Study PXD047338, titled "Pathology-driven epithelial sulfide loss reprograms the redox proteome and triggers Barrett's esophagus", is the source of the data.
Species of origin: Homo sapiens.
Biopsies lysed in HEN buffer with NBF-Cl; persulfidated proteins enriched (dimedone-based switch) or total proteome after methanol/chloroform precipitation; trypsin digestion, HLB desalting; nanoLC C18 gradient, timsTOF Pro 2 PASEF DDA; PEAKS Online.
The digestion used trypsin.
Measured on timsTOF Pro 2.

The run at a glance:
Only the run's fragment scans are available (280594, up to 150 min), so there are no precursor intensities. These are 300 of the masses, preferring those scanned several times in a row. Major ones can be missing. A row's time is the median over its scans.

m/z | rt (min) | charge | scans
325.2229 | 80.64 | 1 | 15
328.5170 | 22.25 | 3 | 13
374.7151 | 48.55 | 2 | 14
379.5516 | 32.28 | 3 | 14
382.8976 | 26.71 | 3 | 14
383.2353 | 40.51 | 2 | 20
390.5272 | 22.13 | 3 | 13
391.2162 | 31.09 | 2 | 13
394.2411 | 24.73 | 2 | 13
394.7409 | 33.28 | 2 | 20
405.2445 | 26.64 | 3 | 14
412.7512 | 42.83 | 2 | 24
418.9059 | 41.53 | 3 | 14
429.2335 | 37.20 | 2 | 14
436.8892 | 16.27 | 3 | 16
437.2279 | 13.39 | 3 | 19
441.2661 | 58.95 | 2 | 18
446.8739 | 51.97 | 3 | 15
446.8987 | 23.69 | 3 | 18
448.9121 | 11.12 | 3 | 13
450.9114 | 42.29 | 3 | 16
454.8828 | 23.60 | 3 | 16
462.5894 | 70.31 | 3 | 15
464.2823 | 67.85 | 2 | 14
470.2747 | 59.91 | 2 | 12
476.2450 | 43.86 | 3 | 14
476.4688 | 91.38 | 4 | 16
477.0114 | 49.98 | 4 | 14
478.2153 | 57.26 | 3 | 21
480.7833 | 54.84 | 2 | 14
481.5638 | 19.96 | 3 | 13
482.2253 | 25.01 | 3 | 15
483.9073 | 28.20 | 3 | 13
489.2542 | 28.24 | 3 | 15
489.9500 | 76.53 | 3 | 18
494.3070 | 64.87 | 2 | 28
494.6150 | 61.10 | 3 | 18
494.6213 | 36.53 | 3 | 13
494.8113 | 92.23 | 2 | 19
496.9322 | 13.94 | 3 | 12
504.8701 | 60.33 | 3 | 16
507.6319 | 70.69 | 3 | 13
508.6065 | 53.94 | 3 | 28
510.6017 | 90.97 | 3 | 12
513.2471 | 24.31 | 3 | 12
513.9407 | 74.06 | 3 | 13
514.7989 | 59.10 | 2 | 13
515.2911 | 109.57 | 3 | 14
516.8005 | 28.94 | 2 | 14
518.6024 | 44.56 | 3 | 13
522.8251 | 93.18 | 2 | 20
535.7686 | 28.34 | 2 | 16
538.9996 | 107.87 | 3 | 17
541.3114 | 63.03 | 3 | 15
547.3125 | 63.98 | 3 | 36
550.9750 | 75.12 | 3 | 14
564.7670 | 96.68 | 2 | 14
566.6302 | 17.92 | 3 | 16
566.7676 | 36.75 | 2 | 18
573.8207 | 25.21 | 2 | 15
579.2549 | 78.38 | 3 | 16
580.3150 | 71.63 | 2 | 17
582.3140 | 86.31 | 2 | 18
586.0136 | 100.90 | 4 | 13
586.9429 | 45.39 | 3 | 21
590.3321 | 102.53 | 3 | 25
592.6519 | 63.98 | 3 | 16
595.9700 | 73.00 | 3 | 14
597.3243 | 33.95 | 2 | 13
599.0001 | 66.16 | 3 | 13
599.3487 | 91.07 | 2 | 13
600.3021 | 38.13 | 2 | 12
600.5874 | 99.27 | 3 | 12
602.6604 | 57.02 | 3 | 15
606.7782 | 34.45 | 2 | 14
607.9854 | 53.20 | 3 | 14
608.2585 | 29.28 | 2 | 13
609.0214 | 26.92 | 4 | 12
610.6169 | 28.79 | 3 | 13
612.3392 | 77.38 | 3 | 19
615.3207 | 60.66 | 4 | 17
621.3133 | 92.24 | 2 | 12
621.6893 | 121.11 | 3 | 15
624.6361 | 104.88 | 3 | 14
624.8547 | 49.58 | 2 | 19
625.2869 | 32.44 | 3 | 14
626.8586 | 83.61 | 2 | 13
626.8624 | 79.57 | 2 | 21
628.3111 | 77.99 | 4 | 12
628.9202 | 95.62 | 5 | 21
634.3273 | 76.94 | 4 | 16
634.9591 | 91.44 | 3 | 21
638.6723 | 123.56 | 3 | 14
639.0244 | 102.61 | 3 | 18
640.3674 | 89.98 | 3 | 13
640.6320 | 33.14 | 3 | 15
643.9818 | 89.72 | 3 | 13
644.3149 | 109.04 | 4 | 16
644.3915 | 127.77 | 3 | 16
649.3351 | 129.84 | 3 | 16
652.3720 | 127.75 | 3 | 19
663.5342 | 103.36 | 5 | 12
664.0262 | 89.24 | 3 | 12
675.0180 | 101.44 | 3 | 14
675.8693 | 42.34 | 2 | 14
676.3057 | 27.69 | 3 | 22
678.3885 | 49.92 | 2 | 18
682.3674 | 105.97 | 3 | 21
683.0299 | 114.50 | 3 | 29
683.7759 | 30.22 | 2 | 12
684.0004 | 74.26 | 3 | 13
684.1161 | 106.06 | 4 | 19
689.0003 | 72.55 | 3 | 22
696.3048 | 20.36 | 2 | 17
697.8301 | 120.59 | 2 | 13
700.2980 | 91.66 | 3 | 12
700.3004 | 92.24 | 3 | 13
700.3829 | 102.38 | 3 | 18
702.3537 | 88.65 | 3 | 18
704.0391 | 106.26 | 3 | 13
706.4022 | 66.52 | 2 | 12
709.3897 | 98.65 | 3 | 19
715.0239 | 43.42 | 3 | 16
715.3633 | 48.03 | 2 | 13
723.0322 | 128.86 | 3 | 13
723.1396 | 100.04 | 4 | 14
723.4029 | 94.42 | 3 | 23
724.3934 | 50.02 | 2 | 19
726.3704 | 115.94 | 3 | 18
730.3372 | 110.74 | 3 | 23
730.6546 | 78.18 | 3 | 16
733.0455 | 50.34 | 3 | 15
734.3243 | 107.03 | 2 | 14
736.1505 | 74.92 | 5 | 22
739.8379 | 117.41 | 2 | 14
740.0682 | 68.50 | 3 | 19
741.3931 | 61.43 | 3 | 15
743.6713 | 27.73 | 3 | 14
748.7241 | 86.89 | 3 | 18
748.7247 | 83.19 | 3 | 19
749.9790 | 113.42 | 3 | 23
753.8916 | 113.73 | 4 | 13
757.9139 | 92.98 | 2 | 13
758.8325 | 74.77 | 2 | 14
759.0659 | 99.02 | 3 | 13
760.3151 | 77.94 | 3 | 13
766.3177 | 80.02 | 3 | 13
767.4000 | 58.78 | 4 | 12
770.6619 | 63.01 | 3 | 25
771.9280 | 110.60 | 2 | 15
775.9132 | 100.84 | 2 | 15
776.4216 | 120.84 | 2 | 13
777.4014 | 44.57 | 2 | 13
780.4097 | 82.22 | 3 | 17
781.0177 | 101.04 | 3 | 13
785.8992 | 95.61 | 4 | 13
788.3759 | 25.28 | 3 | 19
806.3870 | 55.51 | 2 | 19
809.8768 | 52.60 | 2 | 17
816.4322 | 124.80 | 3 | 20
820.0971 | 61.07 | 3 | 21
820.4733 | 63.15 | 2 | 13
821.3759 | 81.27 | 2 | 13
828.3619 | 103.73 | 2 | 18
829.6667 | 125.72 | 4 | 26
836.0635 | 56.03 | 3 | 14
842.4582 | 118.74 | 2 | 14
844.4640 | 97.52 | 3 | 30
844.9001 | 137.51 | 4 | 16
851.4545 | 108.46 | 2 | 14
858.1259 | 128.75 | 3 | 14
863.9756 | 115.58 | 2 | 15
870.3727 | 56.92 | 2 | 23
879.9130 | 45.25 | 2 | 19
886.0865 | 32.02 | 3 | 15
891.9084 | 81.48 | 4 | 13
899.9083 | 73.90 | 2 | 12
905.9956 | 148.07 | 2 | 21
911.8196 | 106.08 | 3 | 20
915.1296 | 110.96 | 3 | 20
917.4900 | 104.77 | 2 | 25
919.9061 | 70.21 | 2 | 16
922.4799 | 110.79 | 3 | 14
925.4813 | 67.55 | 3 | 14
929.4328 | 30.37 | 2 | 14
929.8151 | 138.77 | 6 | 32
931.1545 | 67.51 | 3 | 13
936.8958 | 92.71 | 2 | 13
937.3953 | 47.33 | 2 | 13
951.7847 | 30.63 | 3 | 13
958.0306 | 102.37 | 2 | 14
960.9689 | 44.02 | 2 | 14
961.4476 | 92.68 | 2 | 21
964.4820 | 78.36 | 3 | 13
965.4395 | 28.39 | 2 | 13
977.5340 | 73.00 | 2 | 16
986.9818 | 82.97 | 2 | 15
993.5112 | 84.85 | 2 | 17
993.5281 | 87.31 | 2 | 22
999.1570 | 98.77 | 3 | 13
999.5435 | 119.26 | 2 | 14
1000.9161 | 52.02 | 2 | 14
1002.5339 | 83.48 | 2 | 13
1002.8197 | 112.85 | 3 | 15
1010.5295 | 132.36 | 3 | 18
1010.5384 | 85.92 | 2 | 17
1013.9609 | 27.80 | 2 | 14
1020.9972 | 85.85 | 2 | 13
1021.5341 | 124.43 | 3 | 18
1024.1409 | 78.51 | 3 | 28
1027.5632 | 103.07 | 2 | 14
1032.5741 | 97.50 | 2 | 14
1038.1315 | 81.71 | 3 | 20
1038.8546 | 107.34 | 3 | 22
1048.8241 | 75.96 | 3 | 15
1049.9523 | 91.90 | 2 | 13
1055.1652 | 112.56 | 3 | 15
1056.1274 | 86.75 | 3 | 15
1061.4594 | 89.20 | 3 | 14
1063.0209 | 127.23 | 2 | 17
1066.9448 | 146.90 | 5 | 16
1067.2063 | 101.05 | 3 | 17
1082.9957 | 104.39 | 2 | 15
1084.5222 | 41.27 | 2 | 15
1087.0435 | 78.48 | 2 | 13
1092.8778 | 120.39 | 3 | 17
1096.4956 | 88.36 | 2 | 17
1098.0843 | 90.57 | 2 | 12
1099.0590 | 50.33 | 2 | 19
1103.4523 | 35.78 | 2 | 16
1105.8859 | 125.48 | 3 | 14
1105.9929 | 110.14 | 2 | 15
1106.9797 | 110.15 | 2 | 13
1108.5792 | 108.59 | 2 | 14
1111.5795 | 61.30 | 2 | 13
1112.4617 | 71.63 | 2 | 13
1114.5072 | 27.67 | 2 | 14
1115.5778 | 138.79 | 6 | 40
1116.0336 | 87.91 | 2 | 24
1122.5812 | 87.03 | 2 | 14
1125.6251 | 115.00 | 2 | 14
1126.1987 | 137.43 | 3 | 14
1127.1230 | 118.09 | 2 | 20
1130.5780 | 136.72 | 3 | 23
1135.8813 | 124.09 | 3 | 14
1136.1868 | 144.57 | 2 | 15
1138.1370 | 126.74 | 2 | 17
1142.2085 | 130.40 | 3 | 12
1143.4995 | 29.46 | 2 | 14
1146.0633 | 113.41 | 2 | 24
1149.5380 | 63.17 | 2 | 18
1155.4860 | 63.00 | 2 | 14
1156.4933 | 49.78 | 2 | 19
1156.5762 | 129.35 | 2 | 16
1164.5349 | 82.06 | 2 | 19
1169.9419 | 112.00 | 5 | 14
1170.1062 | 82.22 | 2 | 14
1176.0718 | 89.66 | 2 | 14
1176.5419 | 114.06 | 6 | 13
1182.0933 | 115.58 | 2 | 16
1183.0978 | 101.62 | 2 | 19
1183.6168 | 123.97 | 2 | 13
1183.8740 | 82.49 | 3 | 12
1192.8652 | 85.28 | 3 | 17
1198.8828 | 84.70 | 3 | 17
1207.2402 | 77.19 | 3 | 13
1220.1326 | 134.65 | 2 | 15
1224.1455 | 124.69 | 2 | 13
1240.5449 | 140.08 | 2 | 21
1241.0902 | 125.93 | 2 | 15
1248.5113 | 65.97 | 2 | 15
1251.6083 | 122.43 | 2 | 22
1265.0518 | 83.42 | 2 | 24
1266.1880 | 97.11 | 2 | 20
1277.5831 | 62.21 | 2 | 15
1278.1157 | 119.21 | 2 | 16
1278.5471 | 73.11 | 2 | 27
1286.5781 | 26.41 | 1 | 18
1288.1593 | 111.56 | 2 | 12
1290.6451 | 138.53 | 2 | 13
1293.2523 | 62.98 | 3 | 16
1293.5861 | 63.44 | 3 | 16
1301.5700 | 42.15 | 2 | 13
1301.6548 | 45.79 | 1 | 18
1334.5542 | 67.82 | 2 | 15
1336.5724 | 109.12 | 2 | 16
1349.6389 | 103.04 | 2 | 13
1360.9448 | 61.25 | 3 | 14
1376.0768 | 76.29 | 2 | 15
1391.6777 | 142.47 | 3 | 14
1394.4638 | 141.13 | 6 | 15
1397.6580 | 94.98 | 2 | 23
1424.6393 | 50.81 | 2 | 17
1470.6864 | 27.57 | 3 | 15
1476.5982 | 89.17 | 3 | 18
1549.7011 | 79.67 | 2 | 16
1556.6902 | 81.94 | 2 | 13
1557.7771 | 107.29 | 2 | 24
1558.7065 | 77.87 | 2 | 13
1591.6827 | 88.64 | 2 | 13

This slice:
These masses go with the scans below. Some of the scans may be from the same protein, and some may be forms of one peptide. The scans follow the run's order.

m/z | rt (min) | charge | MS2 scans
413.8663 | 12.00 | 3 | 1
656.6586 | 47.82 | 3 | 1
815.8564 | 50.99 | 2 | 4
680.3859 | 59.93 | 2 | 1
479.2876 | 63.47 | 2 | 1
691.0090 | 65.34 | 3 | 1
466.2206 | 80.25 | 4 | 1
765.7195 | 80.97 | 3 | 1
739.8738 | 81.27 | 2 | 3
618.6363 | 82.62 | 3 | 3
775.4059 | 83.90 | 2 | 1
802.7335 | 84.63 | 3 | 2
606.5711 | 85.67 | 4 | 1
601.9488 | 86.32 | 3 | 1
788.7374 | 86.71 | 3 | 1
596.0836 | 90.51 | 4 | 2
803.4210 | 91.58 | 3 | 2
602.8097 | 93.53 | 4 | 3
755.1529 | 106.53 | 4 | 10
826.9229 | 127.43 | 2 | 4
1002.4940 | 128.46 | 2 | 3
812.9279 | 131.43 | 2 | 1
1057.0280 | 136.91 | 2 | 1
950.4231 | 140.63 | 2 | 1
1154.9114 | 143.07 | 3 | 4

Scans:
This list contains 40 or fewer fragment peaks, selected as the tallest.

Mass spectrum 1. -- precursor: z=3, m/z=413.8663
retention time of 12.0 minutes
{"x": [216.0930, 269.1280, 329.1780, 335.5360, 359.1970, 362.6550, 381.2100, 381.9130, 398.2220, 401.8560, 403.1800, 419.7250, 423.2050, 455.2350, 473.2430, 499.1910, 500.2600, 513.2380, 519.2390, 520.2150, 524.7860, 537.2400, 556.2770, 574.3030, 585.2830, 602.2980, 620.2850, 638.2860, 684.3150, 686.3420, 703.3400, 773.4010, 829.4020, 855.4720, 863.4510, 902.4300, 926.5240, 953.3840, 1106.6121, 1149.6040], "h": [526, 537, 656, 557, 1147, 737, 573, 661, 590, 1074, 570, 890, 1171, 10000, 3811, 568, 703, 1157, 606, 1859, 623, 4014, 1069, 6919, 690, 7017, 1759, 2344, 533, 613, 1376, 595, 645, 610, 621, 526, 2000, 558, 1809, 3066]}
Sequence: RPGSGFTNTM(+15.99)R (secure)
Source protein: Pyruvate kinase PKM (PKM, P14618)
Fragment assignments: y3 at 423.2050, y4 at 537.2400, y4++ at 269.1280, y5 at 638.2860, b4 at 398.2220, b5 at 455.2350, b6 at 602.2980, b7 at 703.3400, y4-CH4SO at 473.2430, y4-H2O at 519.2390, y4-NH3 at 520.2150, y5-H2O at 620.2850, b6-NH3 at 585.2830, a6 at 574.3030

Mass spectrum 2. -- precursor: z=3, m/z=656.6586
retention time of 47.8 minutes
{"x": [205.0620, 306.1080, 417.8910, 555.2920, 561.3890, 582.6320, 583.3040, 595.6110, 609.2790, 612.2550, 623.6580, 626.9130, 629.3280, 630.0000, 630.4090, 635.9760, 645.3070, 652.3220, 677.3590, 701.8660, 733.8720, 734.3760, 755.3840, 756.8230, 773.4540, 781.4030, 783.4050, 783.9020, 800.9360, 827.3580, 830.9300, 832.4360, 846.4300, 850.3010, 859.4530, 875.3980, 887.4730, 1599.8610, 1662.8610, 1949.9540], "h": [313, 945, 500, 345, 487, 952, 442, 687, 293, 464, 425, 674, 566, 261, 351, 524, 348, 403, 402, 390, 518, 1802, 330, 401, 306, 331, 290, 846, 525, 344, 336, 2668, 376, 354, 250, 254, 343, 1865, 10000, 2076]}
Sequence: M(+15.99)GTPVPRPPQDM(+15.99)GQIGVR (outside chance)
Source protein: Splicing factor 3B subunit 2 (SF3B2, Q13435), if the peptide is right
Fragment assignments: y13++ at 733.8720, y14++ at 783.4050, y15 at 1662.8610, b2 at 205.0620, b3 at 306.1080, b7 at 755.3840

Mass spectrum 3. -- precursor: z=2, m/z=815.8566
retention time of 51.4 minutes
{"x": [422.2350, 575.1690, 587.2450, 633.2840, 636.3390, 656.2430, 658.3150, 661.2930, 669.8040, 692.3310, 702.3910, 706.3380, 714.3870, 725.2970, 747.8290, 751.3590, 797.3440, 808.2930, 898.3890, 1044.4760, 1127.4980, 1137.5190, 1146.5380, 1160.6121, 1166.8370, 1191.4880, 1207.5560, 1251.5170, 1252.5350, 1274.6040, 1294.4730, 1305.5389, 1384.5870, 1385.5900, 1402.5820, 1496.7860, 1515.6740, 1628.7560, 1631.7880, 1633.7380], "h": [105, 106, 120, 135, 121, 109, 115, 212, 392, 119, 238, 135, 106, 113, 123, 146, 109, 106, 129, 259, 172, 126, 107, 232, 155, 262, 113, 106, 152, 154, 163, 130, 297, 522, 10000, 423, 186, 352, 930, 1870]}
Sequence: DIPNM(+15.99)FM(+15.99)DSAGSVSK (probable)
Source protein: Erlin-2 (ERLIN2, O94905)
Fragment assignments: y10 at 1044.4760, y11 at 1191.4880, y12 at 1305.5389, y13 at 1402.5820, y14 at 1515.6740, b5 at 587.2450, y11-CH4SO at 1127.4980, y13-H2O at 1384.5870, y13-NH3 at 1385.5900

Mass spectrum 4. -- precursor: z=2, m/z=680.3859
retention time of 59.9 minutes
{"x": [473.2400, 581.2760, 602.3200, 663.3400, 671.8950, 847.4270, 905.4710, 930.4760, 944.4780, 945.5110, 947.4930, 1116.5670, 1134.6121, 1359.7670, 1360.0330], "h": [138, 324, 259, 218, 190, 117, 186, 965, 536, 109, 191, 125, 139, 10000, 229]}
Sequence: LLSVPLREGYGR (uncertain)
Source protein: Apoptosis-associated speck-like protein containing a CARD (PYCARD, Q9ULZ3), if the peptide is right
Fragment assignments: y5 at 581.2760, y8 at 947.4930, y8-NH3 at 930.4760, y10-NH3 at 1116.5670, prec at 1359.7670

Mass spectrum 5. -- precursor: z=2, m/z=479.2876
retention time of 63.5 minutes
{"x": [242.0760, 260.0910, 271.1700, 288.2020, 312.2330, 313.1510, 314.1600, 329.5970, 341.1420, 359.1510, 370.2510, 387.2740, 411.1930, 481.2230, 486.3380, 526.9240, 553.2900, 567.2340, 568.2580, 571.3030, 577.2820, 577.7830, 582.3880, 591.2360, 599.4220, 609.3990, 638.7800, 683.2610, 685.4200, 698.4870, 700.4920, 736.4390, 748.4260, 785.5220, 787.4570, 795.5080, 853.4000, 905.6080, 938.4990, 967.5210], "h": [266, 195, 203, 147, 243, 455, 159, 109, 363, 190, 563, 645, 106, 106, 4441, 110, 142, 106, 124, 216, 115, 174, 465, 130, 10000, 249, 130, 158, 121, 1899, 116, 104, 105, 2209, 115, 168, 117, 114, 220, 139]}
Sequence: GDSVIVVLR (secure)
Source protein: Small nuclear ribonucleoprotein Sm D2 (SNRPD2, P62316)
Fragment assignments: y2 at 288.2020, y3 at 387.2740, y4 at 486.3380, y5 at 599.4220, y6 at 698.4870, y7 at 785.5220, b3 at 260.0910, b4 at 359.1510, b6 at 571.3030, y3-NH3 at 370.2510, y5-NH3 at 582.3880, b3-H2O at 242.0760, b4-H2O at 341.1420, b6-H2O at 553.2900

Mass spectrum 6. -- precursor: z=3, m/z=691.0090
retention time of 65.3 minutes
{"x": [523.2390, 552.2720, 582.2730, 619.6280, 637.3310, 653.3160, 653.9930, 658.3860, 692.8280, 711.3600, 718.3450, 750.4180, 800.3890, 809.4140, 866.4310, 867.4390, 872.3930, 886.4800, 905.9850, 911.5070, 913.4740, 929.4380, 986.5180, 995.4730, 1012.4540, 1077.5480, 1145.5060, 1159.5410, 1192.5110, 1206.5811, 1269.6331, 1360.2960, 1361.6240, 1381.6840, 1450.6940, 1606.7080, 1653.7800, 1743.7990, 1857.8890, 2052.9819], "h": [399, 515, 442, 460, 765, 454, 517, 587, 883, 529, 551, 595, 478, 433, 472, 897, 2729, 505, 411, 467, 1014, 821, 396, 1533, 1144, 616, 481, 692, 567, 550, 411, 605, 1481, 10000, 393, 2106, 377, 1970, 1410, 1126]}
Sequence: LTIHGDLYYEGKEFETR (secure)
Source protein: Splicing factor 3B subunit 2 (SF3B2, Q13435)
Fragment assignments: y4 at 552.2720, y6 at 809.4140, y7 at 866.4310, y8 at 995.4730, y13 at 1606.7080, y14 at 1743.7990, y14++ at 872.3930, y15+++ at 619.6280, y16+++ at 653.3160, b6 at 637.3310, b7 at 750.4180, b8 at 913.4740

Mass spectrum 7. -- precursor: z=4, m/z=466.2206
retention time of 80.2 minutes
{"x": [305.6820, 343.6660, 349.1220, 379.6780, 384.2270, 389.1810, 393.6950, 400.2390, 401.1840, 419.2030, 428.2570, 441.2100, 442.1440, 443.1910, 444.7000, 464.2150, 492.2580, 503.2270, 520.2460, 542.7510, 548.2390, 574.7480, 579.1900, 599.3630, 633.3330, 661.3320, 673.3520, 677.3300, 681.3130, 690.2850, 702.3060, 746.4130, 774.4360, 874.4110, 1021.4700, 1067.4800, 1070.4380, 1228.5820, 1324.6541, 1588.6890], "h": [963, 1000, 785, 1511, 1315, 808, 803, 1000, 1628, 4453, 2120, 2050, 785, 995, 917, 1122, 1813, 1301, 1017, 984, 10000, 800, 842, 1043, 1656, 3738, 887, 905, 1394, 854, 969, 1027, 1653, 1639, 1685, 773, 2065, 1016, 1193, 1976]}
Sequence: RFDEILEASDGIM(+15.99)VAR and an aluminium ion in place of three protons (+23.958 Da), position not fixed by the fragments (uncertain)
Source protein: Pyruvate kinase PKM (PKM, P14618), if the peptide is right
Fragment assignments: y4 at 492.2580, y7++ at 401.1840, y8++ at 444.7000, b3 at 419.2030, b4 at 548.2390, b5 at 661.3320, y10-H2O at 1070.4380, a5 at 633.3330

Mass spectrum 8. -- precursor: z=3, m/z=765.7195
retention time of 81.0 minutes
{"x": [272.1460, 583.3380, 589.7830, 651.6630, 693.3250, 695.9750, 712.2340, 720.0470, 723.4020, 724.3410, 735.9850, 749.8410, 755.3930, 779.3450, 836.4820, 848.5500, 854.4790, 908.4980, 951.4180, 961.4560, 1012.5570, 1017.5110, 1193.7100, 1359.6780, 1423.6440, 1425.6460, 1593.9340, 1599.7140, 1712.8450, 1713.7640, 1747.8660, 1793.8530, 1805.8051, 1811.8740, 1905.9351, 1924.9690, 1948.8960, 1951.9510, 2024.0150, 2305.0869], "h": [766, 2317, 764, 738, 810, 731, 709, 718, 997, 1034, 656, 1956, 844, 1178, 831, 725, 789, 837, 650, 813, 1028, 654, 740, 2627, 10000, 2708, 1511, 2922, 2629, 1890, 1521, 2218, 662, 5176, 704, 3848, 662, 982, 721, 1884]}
Sequence: GDVVIVLTGW(+31.99)RPGSGFTNTMR (outside chance); else GDVVIVLTGWRPGSGFTNTM(+31.99)R (outside chance)
The peaks do not settle the modification site.
Source protein: Pyruvate kinase PKM (PKM, P14618), if the peptide is right
Fragment assignments under the best match: y13++ at 749.8410, y14 at 1599.7140, y15 at 1712.8450, y16 at 1811.8740, y17 at 1924.9690, y18 at 2024.0150, b6 at 583.3380, b9 at 854.4790, y12-H2O at 1423.6440, y16-H2O at 1793.8530, b9-H2O at 836.4820, b15-NH3++ at 755.3930

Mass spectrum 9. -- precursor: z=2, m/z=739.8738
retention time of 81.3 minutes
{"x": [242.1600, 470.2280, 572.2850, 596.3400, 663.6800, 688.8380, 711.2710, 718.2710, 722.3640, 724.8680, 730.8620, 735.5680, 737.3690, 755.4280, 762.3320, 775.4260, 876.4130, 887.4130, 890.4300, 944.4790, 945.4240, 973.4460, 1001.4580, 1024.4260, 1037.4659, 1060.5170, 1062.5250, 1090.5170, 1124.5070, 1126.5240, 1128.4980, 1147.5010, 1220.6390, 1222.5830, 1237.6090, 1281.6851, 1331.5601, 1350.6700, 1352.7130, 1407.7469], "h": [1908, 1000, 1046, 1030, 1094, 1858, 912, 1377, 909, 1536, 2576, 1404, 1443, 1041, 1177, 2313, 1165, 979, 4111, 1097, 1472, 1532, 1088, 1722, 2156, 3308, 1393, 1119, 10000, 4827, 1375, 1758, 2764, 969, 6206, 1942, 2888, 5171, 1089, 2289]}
Sequence: GALLSM(+15.99)DALDLTDK (probable)
Source protein: Apoptosis-associated speck-like protein containing a CARD (PYCARD, Q9ULZ3)
Fragment assignments: y7 at 775.4260, y8 at 890.4300, y9 at 1037.4659, y10 at 1124.5070, y11 at 1237.6090, y12 at 1350.6700, prec-H2O++ at 730.8620

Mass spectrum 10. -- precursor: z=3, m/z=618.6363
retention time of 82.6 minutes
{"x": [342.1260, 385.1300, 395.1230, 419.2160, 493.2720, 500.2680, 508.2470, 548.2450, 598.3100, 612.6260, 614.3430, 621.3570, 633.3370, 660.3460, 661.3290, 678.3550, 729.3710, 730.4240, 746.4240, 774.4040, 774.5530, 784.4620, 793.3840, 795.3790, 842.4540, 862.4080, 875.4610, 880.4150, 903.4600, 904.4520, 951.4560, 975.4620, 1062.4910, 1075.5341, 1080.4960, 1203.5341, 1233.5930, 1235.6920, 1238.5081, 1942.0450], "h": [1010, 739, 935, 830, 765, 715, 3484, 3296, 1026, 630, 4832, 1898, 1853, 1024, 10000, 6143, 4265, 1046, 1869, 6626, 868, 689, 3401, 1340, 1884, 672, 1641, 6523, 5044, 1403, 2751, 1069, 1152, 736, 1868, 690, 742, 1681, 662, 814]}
Sequence: RFDEILEASDGIM(+31.99)VAR (probable)
Source protein: Pyruvate kinase PKM (PKM, P14618)
Fragment assignments: y4 at 508.2470, y6 at 678.3550, y7 at 793.3840, y8 at 880.4150, y9 at 951.4560, y10 at 1080.4960, b4 at 548.2450, b5 at 661.3290, b6 at 774.4040, b7 at 903.4600, y8-H2O at 862.4080, y10-H2O at 1062.4910, a5 at 633.3370, a7 at 875.4610, prec-H2O+++ at 612.6260

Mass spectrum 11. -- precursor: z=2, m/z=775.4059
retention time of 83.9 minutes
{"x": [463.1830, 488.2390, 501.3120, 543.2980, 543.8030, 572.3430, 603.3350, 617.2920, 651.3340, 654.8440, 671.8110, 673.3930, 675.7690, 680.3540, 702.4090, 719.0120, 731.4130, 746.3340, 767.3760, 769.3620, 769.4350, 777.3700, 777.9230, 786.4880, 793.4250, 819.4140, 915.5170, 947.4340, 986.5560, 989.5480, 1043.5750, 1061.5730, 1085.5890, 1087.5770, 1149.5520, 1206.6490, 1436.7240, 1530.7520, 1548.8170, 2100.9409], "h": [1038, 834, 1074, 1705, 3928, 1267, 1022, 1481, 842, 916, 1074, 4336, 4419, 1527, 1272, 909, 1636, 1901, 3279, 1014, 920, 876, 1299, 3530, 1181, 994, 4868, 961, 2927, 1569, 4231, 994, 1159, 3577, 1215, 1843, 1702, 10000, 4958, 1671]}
Sequence: LETYGAELTANVLR (secure)
Source protein: Apoptosis-associated speck-like protein containing a CARD (PYCARD, Q9ULZ3)
Fragment assignments: y4 at 501.3120, y5 at 572.3430, y6 at 673.3930, y8 at 915.5170, y9 at 986.5560, y10 at 1043.5750, y11 at 1206.6490, y13 at 1436.7240, b6-H2O at 617.2920, b7-H2O at 746.3340

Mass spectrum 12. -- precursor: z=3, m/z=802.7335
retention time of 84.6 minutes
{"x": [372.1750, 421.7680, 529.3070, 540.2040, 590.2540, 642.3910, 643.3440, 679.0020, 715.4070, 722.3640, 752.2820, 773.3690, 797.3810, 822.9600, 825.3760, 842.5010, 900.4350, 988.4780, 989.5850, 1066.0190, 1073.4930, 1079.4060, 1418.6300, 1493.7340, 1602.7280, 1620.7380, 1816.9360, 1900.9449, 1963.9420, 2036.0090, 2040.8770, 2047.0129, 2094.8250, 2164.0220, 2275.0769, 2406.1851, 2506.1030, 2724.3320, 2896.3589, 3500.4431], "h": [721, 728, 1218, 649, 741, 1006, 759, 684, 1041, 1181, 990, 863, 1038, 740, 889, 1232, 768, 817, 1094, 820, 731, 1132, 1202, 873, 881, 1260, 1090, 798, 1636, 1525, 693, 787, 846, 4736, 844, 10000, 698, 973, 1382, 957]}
Sequence: IEEAM(+15.99)DGSETPQLFTVLPEKR (secure)
Source protein: Splicing factor 3B subunit 2 (SF3B2, Q13435)
Fragment assignments: y4 at 529.3070, y5 at 642.3910, y7 at 842.5010, y8 at 989.5850, y14++ at 822.9600, y16 at 1816.9360, y17 at 1963.9420, y19 at 2164.0220, b3 at 372.1750, b5 at 590.2540, b10 at 1079.4060, y20-H2O at 2275.0769, prec at 2406.1851

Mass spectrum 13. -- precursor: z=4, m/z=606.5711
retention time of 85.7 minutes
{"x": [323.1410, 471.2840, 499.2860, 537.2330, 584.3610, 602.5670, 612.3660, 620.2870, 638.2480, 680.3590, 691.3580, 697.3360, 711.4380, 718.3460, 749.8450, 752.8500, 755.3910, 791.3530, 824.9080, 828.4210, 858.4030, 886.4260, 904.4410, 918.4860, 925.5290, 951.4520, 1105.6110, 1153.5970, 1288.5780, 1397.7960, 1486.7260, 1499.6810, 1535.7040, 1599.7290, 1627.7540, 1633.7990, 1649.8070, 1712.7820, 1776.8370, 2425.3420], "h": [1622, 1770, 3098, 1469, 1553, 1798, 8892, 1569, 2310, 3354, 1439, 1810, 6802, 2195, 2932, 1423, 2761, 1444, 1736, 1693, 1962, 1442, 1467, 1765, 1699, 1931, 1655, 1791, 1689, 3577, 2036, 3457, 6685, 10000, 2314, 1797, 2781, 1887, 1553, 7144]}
Sequence: KGDVVIVLTGWRPGSGFTNTM(+31.99)R (outside chance); else KGDVVIVLTGW(+31.99)RPGSGFTNTMR (outside chance)
The peaks do not settle the modification site.
Source protein: Pyruvate kinase PKM (PKM, P14618), if the peptide is right
Fragment assignments under the best match: y13++ at 749.8450, y14 at 1599.7290, b5 at 499.2860, b6 at 612.3660, b7 at 711.4380

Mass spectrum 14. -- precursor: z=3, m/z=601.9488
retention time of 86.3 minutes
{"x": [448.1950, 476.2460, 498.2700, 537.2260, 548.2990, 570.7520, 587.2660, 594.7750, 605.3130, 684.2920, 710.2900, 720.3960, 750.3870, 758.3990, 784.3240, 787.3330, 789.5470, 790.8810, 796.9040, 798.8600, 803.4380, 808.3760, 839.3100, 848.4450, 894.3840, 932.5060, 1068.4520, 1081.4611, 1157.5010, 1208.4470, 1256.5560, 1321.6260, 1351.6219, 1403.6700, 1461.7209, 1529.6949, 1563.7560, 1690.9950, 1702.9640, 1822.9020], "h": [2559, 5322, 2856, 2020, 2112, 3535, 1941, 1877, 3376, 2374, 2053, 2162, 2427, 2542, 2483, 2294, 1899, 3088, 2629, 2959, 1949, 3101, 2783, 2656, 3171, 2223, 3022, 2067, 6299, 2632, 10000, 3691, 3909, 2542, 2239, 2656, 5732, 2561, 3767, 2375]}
Sequence: none found

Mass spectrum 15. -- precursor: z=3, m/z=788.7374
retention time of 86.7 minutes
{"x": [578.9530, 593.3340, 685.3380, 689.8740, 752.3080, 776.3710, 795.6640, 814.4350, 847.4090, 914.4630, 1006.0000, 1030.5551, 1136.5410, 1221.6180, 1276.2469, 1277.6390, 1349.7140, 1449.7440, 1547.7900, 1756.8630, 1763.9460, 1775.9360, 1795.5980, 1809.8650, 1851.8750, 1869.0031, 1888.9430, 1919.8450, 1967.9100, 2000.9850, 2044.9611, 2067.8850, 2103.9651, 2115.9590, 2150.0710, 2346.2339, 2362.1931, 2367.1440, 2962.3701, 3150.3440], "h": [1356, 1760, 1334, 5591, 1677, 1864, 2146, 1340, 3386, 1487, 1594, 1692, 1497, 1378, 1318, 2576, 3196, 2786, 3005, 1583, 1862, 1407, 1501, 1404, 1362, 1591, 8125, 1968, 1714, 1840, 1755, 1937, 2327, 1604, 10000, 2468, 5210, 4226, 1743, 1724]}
Sequence: TKAIEHADGGVAAGVAVLDNPYPV (uncertain)
Source protein: Glutathione synthetase (GSS, P48637), if the peptide is right
Fragment assignments: b13 at 1221.6180, b17 at 1547.7900, b19 at 1775.9360, b22 at 2150.0710

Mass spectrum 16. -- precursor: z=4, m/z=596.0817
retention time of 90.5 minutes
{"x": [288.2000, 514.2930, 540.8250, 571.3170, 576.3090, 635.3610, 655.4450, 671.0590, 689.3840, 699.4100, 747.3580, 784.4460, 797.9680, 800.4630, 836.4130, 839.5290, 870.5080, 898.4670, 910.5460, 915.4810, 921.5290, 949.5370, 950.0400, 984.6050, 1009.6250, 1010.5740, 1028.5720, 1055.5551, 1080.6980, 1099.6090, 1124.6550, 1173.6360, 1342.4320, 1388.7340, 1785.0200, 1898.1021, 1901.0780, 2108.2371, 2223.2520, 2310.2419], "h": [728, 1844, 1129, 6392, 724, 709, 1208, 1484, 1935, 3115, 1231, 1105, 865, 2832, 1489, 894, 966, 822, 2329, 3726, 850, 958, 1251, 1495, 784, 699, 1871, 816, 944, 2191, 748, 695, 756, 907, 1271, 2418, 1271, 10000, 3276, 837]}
Sequence: ASDPILYRPVAVALDTKGPEIR (secure)
Source protein: Pyruvate kinase PKM (PKM, P14618)
Fragment assignments: y2 at 288.2000, y4 at 514.2930, y5 at 571.3170, y6 at 699.4100, y7 at 800.4630, y8 at 915.4810, y9 at 1028.5720, y10 at 1099.6090, y12++ at 635.3610, y16 at 1785.0200, y17 at 1898.1021, y17++ at 949.5370, y18+++ at 671.0590, y19 at 2108.2371, y20 at 2223.2520, y21 at 2310.2419, y9-H2O at 1010.5740, b8-H2O at 898.4670, y17++ 13C at 950.0400

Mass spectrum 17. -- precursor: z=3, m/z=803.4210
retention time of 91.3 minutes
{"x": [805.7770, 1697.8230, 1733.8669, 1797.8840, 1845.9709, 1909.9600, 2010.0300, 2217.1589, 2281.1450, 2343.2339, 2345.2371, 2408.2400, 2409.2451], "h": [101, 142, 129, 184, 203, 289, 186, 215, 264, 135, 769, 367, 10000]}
Sequence: unknown

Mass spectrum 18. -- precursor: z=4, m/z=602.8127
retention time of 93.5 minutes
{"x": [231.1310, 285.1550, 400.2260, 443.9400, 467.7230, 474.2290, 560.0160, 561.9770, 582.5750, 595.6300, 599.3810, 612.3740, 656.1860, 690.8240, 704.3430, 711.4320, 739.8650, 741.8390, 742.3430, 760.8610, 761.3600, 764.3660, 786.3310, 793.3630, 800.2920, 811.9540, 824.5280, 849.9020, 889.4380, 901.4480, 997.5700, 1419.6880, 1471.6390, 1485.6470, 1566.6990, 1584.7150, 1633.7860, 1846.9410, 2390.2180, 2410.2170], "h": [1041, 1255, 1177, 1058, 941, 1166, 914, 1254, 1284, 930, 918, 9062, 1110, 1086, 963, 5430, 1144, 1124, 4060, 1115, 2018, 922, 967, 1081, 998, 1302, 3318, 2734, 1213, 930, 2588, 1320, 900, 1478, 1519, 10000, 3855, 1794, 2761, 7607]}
Sequence: KGDVVIVLTGWRPGSGFTN(+0.98)TM(+15.99)R (favoured)
Source protein: Pyruvate kinase PKM (PKM, P14618), if the peptide is right
Fragment assignments: y6 at 786.3310, y13++ at 742.3430, y14 at 1584.7150, b4 at 400.2260, b6 at 612.3740, b7 at 711.4320, b8 at 824.5280, b16++ at 811.9540, y4-CH4SO at 474.2290, y14-H2O at 1566.6990

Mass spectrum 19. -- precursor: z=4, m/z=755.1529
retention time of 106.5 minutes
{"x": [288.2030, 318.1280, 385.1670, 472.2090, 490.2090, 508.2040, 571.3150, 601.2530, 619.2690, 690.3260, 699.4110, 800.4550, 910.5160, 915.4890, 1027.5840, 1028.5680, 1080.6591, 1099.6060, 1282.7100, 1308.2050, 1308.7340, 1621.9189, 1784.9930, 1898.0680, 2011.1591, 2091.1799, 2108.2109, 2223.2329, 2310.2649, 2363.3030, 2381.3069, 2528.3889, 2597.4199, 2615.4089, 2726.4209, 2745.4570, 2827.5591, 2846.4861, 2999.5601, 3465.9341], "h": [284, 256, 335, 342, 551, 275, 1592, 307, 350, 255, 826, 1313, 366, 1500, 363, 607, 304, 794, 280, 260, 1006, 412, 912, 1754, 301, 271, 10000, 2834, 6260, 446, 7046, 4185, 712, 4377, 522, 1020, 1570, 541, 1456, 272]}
Against scan 16, this peptide measures about 636.28 Da heavier. Recurring here: scan 16's y8, y9, y10, y16, y17, y19, y20 and y21.
Sequence: TATESFASDPILYRPVAVALDTKGPEIR (secure)
Source protein: Pyruvate kinase PKM (PKM, P14618)
Fragment assignments: y2 at 288.2030, y5 at 571.3150, y6 at 699.4110, y7 at 800.4550, y8 at 915.4890, y9 at 1028.5680, y10 at 1099.6060, y15 at 1621.9189, y16 at 1784.9930, y17 at 1898.0680, y18 at 2011.1591, y19 at 2108.2109, y20 at 2223.2329, y21 at 2310.2649, y22 at 2381.3069, y23 at 2528.3889, y24 at 2615.4089, y24++ at 1308.2050, b5 at 490.2090, y19-NH3 at 2091.1799, y22-H2O at 2363.3030, y24-H2O at 2597.4199, y25-H2O at 2726.4209, b4-H2O at 385.1670, b6-H2O at 619.2690, internal-TES at 318.1280

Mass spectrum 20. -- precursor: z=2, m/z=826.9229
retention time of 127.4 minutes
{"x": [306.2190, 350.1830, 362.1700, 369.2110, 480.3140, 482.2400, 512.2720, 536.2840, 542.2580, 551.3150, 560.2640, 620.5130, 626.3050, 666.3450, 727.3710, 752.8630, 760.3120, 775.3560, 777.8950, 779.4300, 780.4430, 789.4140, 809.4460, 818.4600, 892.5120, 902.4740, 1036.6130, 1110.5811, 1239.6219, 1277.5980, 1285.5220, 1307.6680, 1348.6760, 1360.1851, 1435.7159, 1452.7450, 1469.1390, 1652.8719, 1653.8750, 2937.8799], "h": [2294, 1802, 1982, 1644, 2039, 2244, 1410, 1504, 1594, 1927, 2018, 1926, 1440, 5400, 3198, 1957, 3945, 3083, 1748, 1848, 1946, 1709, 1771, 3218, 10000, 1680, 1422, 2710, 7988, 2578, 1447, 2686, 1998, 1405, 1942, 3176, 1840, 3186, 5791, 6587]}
Sequence: VTNVEW(+31.99)LLDALYGK (probable)
Source protein: Apoptosis-associated speck-like protein containing a CARD (PYCARD, Q9ULZ3)
Fragment assignments: y5 at 551.3150, y6 at 666.3450, y7 at 779.4300, y8 at 892.5120, y9 at 1110.5811, y10 at 1239.6219, y12 at 1452.7450, y12-NH3 at 1435.7159

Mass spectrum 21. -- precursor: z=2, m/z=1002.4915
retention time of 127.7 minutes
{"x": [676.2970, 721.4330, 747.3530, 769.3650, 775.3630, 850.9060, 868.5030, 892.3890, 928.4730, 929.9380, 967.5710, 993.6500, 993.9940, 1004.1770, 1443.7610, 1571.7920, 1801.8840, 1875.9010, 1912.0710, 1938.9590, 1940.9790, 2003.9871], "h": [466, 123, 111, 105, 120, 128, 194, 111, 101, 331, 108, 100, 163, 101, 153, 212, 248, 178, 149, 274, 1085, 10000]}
Sequence: FGVEQDVDM(+15.99)VFASFIRK (probable)
Source protein: Pyruvate kinase PKM (PKM, P14618)
Fragment assignments: y6 at 721.4330, y7 at 868.5030, y8 at 967.5710, y13 at 1571.7920, y14++ at 850.9060, b6 at 676.2970, b7 at 775.3630, prec-NH3++ at 993.9940, prec at 2003.9871

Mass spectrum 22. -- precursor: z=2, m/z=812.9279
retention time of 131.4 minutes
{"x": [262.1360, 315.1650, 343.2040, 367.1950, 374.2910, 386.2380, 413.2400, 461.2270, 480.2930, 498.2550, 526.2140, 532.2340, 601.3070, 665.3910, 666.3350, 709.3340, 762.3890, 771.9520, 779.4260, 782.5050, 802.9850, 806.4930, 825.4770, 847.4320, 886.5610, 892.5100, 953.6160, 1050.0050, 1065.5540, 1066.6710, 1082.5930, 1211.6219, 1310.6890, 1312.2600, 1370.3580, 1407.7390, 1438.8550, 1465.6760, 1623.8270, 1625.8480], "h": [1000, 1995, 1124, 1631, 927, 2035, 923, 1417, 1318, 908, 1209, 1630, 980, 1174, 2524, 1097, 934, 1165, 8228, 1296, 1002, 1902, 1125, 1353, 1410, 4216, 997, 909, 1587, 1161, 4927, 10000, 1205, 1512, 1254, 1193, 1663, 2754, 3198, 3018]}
Relative to scan 20, the neutral mass is about 27.99 Da lighter. The peaks in common include scan 20's y6, y7 and y8. Shifted by that mass: that scan's y9 to 1082.5930, y10 to 1211.6219.
Sequence: VTNVEW(+3.99)LLDALYGK (probable)
Source protein: Apoptosis-associated speck-like protein containing a CARD (PYCARD, Q9ULZ3)
Fragment assignments: y3 at 367.1950, y6 at 666.3350, y7 at 779.4260, y8 at 892.5100, y9 at 1082.5930, y10 at 1211.6219, y11 at 1310.6890, b3 at 315.1650, y9-NH3 at 1065.5540, internal-LLDA at 413.2400

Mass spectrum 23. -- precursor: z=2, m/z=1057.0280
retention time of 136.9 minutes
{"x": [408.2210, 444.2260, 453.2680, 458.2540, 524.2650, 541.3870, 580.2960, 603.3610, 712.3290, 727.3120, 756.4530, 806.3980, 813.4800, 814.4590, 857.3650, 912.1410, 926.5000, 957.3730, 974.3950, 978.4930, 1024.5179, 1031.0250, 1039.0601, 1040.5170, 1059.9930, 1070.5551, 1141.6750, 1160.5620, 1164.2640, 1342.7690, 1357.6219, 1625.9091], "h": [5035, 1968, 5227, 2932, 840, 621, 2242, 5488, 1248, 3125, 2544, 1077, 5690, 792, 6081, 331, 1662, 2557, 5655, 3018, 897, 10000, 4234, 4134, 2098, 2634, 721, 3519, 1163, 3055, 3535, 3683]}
Sequence: HMKTIVEM(+15.99)ENSGLVHMLK (uncertain); else HMKTIVEMENSGLVHM(+15.99)LK (outside chance)
The peaks do not settle the modification site.
Source protein: Cullin-3 (CUL3, Q13618), if the peptide is right
Fragment assignments under the best match: no ion series assigned

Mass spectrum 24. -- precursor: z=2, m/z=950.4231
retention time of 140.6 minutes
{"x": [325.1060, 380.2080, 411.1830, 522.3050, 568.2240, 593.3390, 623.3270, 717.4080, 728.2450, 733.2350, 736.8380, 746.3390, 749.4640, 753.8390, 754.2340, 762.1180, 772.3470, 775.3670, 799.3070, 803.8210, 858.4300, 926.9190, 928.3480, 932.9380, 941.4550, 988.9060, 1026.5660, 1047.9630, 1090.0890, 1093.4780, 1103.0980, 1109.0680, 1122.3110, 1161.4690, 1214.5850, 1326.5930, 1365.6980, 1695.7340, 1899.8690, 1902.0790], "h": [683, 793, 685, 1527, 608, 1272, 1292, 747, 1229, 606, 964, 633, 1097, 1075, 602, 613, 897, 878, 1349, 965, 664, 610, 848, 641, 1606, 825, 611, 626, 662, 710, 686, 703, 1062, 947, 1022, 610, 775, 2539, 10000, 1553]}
Sequence: FGVEQDVDM(+15.99)VFASFIR, carrying an aluminium ion in place of three protons (+23.958 Da) at an undetermined site (uncertain)
Source protein: Pyruvate kinase PKM (PKM, P14618), if the peptide is right
Fragment assignments: y4 at 522.3050, y5 at 593.3390, y14 at 1695.7340, b7 at 799.3070

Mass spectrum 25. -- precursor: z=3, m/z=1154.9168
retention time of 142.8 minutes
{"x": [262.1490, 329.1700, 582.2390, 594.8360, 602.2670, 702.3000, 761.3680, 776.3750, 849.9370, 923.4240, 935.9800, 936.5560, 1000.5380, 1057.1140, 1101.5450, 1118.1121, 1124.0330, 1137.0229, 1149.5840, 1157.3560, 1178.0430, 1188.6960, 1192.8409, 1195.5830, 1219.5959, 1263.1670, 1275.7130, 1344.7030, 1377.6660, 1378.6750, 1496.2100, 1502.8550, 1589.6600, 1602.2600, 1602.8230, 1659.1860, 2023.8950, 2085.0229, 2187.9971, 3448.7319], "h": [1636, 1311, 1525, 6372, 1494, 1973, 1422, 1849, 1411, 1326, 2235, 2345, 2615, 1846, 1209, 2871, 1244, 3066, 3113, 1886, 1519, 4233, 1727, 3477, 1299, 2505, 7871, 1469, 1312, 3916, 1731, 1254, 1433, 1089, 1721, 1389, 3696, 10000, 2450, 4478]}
Sequence: SGSISYTELQQALSQM(+15.99)GYNLSPQFTQLLVSR (uncertain)
Source protein: Peflin (PEF1, Q9UBV8), if the peptide is right
Fragment assignments: y2 at 262.1490, y10 at 1188.6960, y10++ at 594.8360, y11 at 1275.7130, y13 at 1502.8550, y18 at 2085.0229, y22++ at 1263.1670, b13 at 1378.6750, b20 at 2187.9971

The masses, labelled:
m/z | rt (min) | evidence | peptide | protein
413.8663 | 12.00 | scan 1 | RPGSGFTNTM(+15.99)R | PKM
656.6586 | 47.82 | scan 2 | M(+15.99)GTPVPRPPQDM(+15.99)GQIGVR (only a guess) | SF3B2, if the peptide is right
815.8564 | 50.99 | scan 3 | DIPNM(+15.99)FM(+15.99)DSAGSVSK | ERLIN2
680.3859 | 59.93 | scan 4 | LLSVPLREGYGR (uncertain) | PYCARD, if the peptide is right
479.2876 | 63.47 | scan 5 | GDSVIVVLR | SNRPD2
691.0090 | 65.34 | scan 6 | LTIHGDLYYEGKEFETR | SF3B2
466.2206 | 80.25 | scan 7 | RFDEILEASDGIM(+15.99)VAR plus an aluminium ion in place of three protons (+23.958 Da), site not determined (only a guess) | PKM, if the peptide is right
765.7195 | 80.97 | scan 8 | GDVVIVLTGW(+31.99)RPGSGFTNTMR (only a guess) | PKM, if the peptide is right
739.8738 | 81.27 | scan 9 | GALLSM(+15.99)DALDLTDK | PYCARD
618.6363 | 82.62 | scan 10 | RFDEILEASDGIM(+31.99)VAR | PKM
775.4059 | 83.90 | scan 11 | LETYGAELTANVLR | PYCARD
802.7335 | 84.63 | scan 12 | IEEAM(+15.99)DGSETPQLFTVLPEKR | SF3B2
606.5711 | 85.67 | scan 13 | KGDVVIVLTGWRPGSGFTNTM(+31.99)R (only a guess) | PKM, if the peptide is right
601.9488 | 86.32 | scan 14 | unassigned | -
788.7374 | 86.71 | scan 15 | TKAIEHADGGVAAGVAVLDNPYPV (uncertain) | GSS, if the peptide is right
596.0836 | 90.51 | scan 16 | ASDPILYRPVAVALDTKGPEIR | PKM
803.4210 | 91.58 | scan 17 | unassigned | -
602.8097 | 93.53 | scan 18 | KGDVVIVLTGWRPGSGFTN(+0.98)TM(+15.99)R (uncertain) | PKM, if the peptide is right
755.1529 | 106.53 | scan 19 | TATESFASDPILYRPVAVALDTKGPEIR | PKM
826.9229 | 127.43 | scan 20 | VTNVEW(+31.99)LLDALYGK | PYCARD
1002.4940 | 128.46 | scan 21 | FGVEQDVDM(+15.99)VFASFIRK | PKM
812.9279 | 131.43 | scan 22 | VTNVEW(+3.99)LLDALYGK | PYCARD
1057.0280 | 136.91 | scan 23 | HMKTIVEM(+15.99)ENSGLVHMLK (only a guess) | CUL3, if the peptide is right
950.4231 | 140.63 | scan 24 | FGVEQDVDM(+15.99)VFASFIR, carrying an aluminium ion in place of three protons (+23.958 Da) at an undetermined site (only a guess) | PKM, if the peptide is right
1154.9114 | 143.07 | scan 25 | SGSISYTELQQALSQM(+15.99)GYNLSPQFTQLLVSR (uncertain) | PEF1, if the peptide is right

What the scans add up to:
- Scans 1, 10, 16, 19 and 21: 5 peptides of Pyruvate kinase PKM (PKM, P14618). These scans cover residues 93-120, 231-247, 279-294 and 516-526 of its 531 residues. Scans 7, 8, 13, 18 and 24 may belong here too.
- Scans 6 and 12: 2 peptides of Splicing factor 3B subunit 2 (SF3B2, Q13435). These scans cover residues 584-600 and 771-791 of its 895 residues. Scan 2 may belong here too.
- Scans 9, 11, 20 and 22: 3 peptides of Apoptosis-associated speck-like protein containing a CARD (PYCARD, Q9ULZ3). These scans cover residues 42-55, 61-74 and 126-139 of its 195 residues. Scan 4 may belong here too.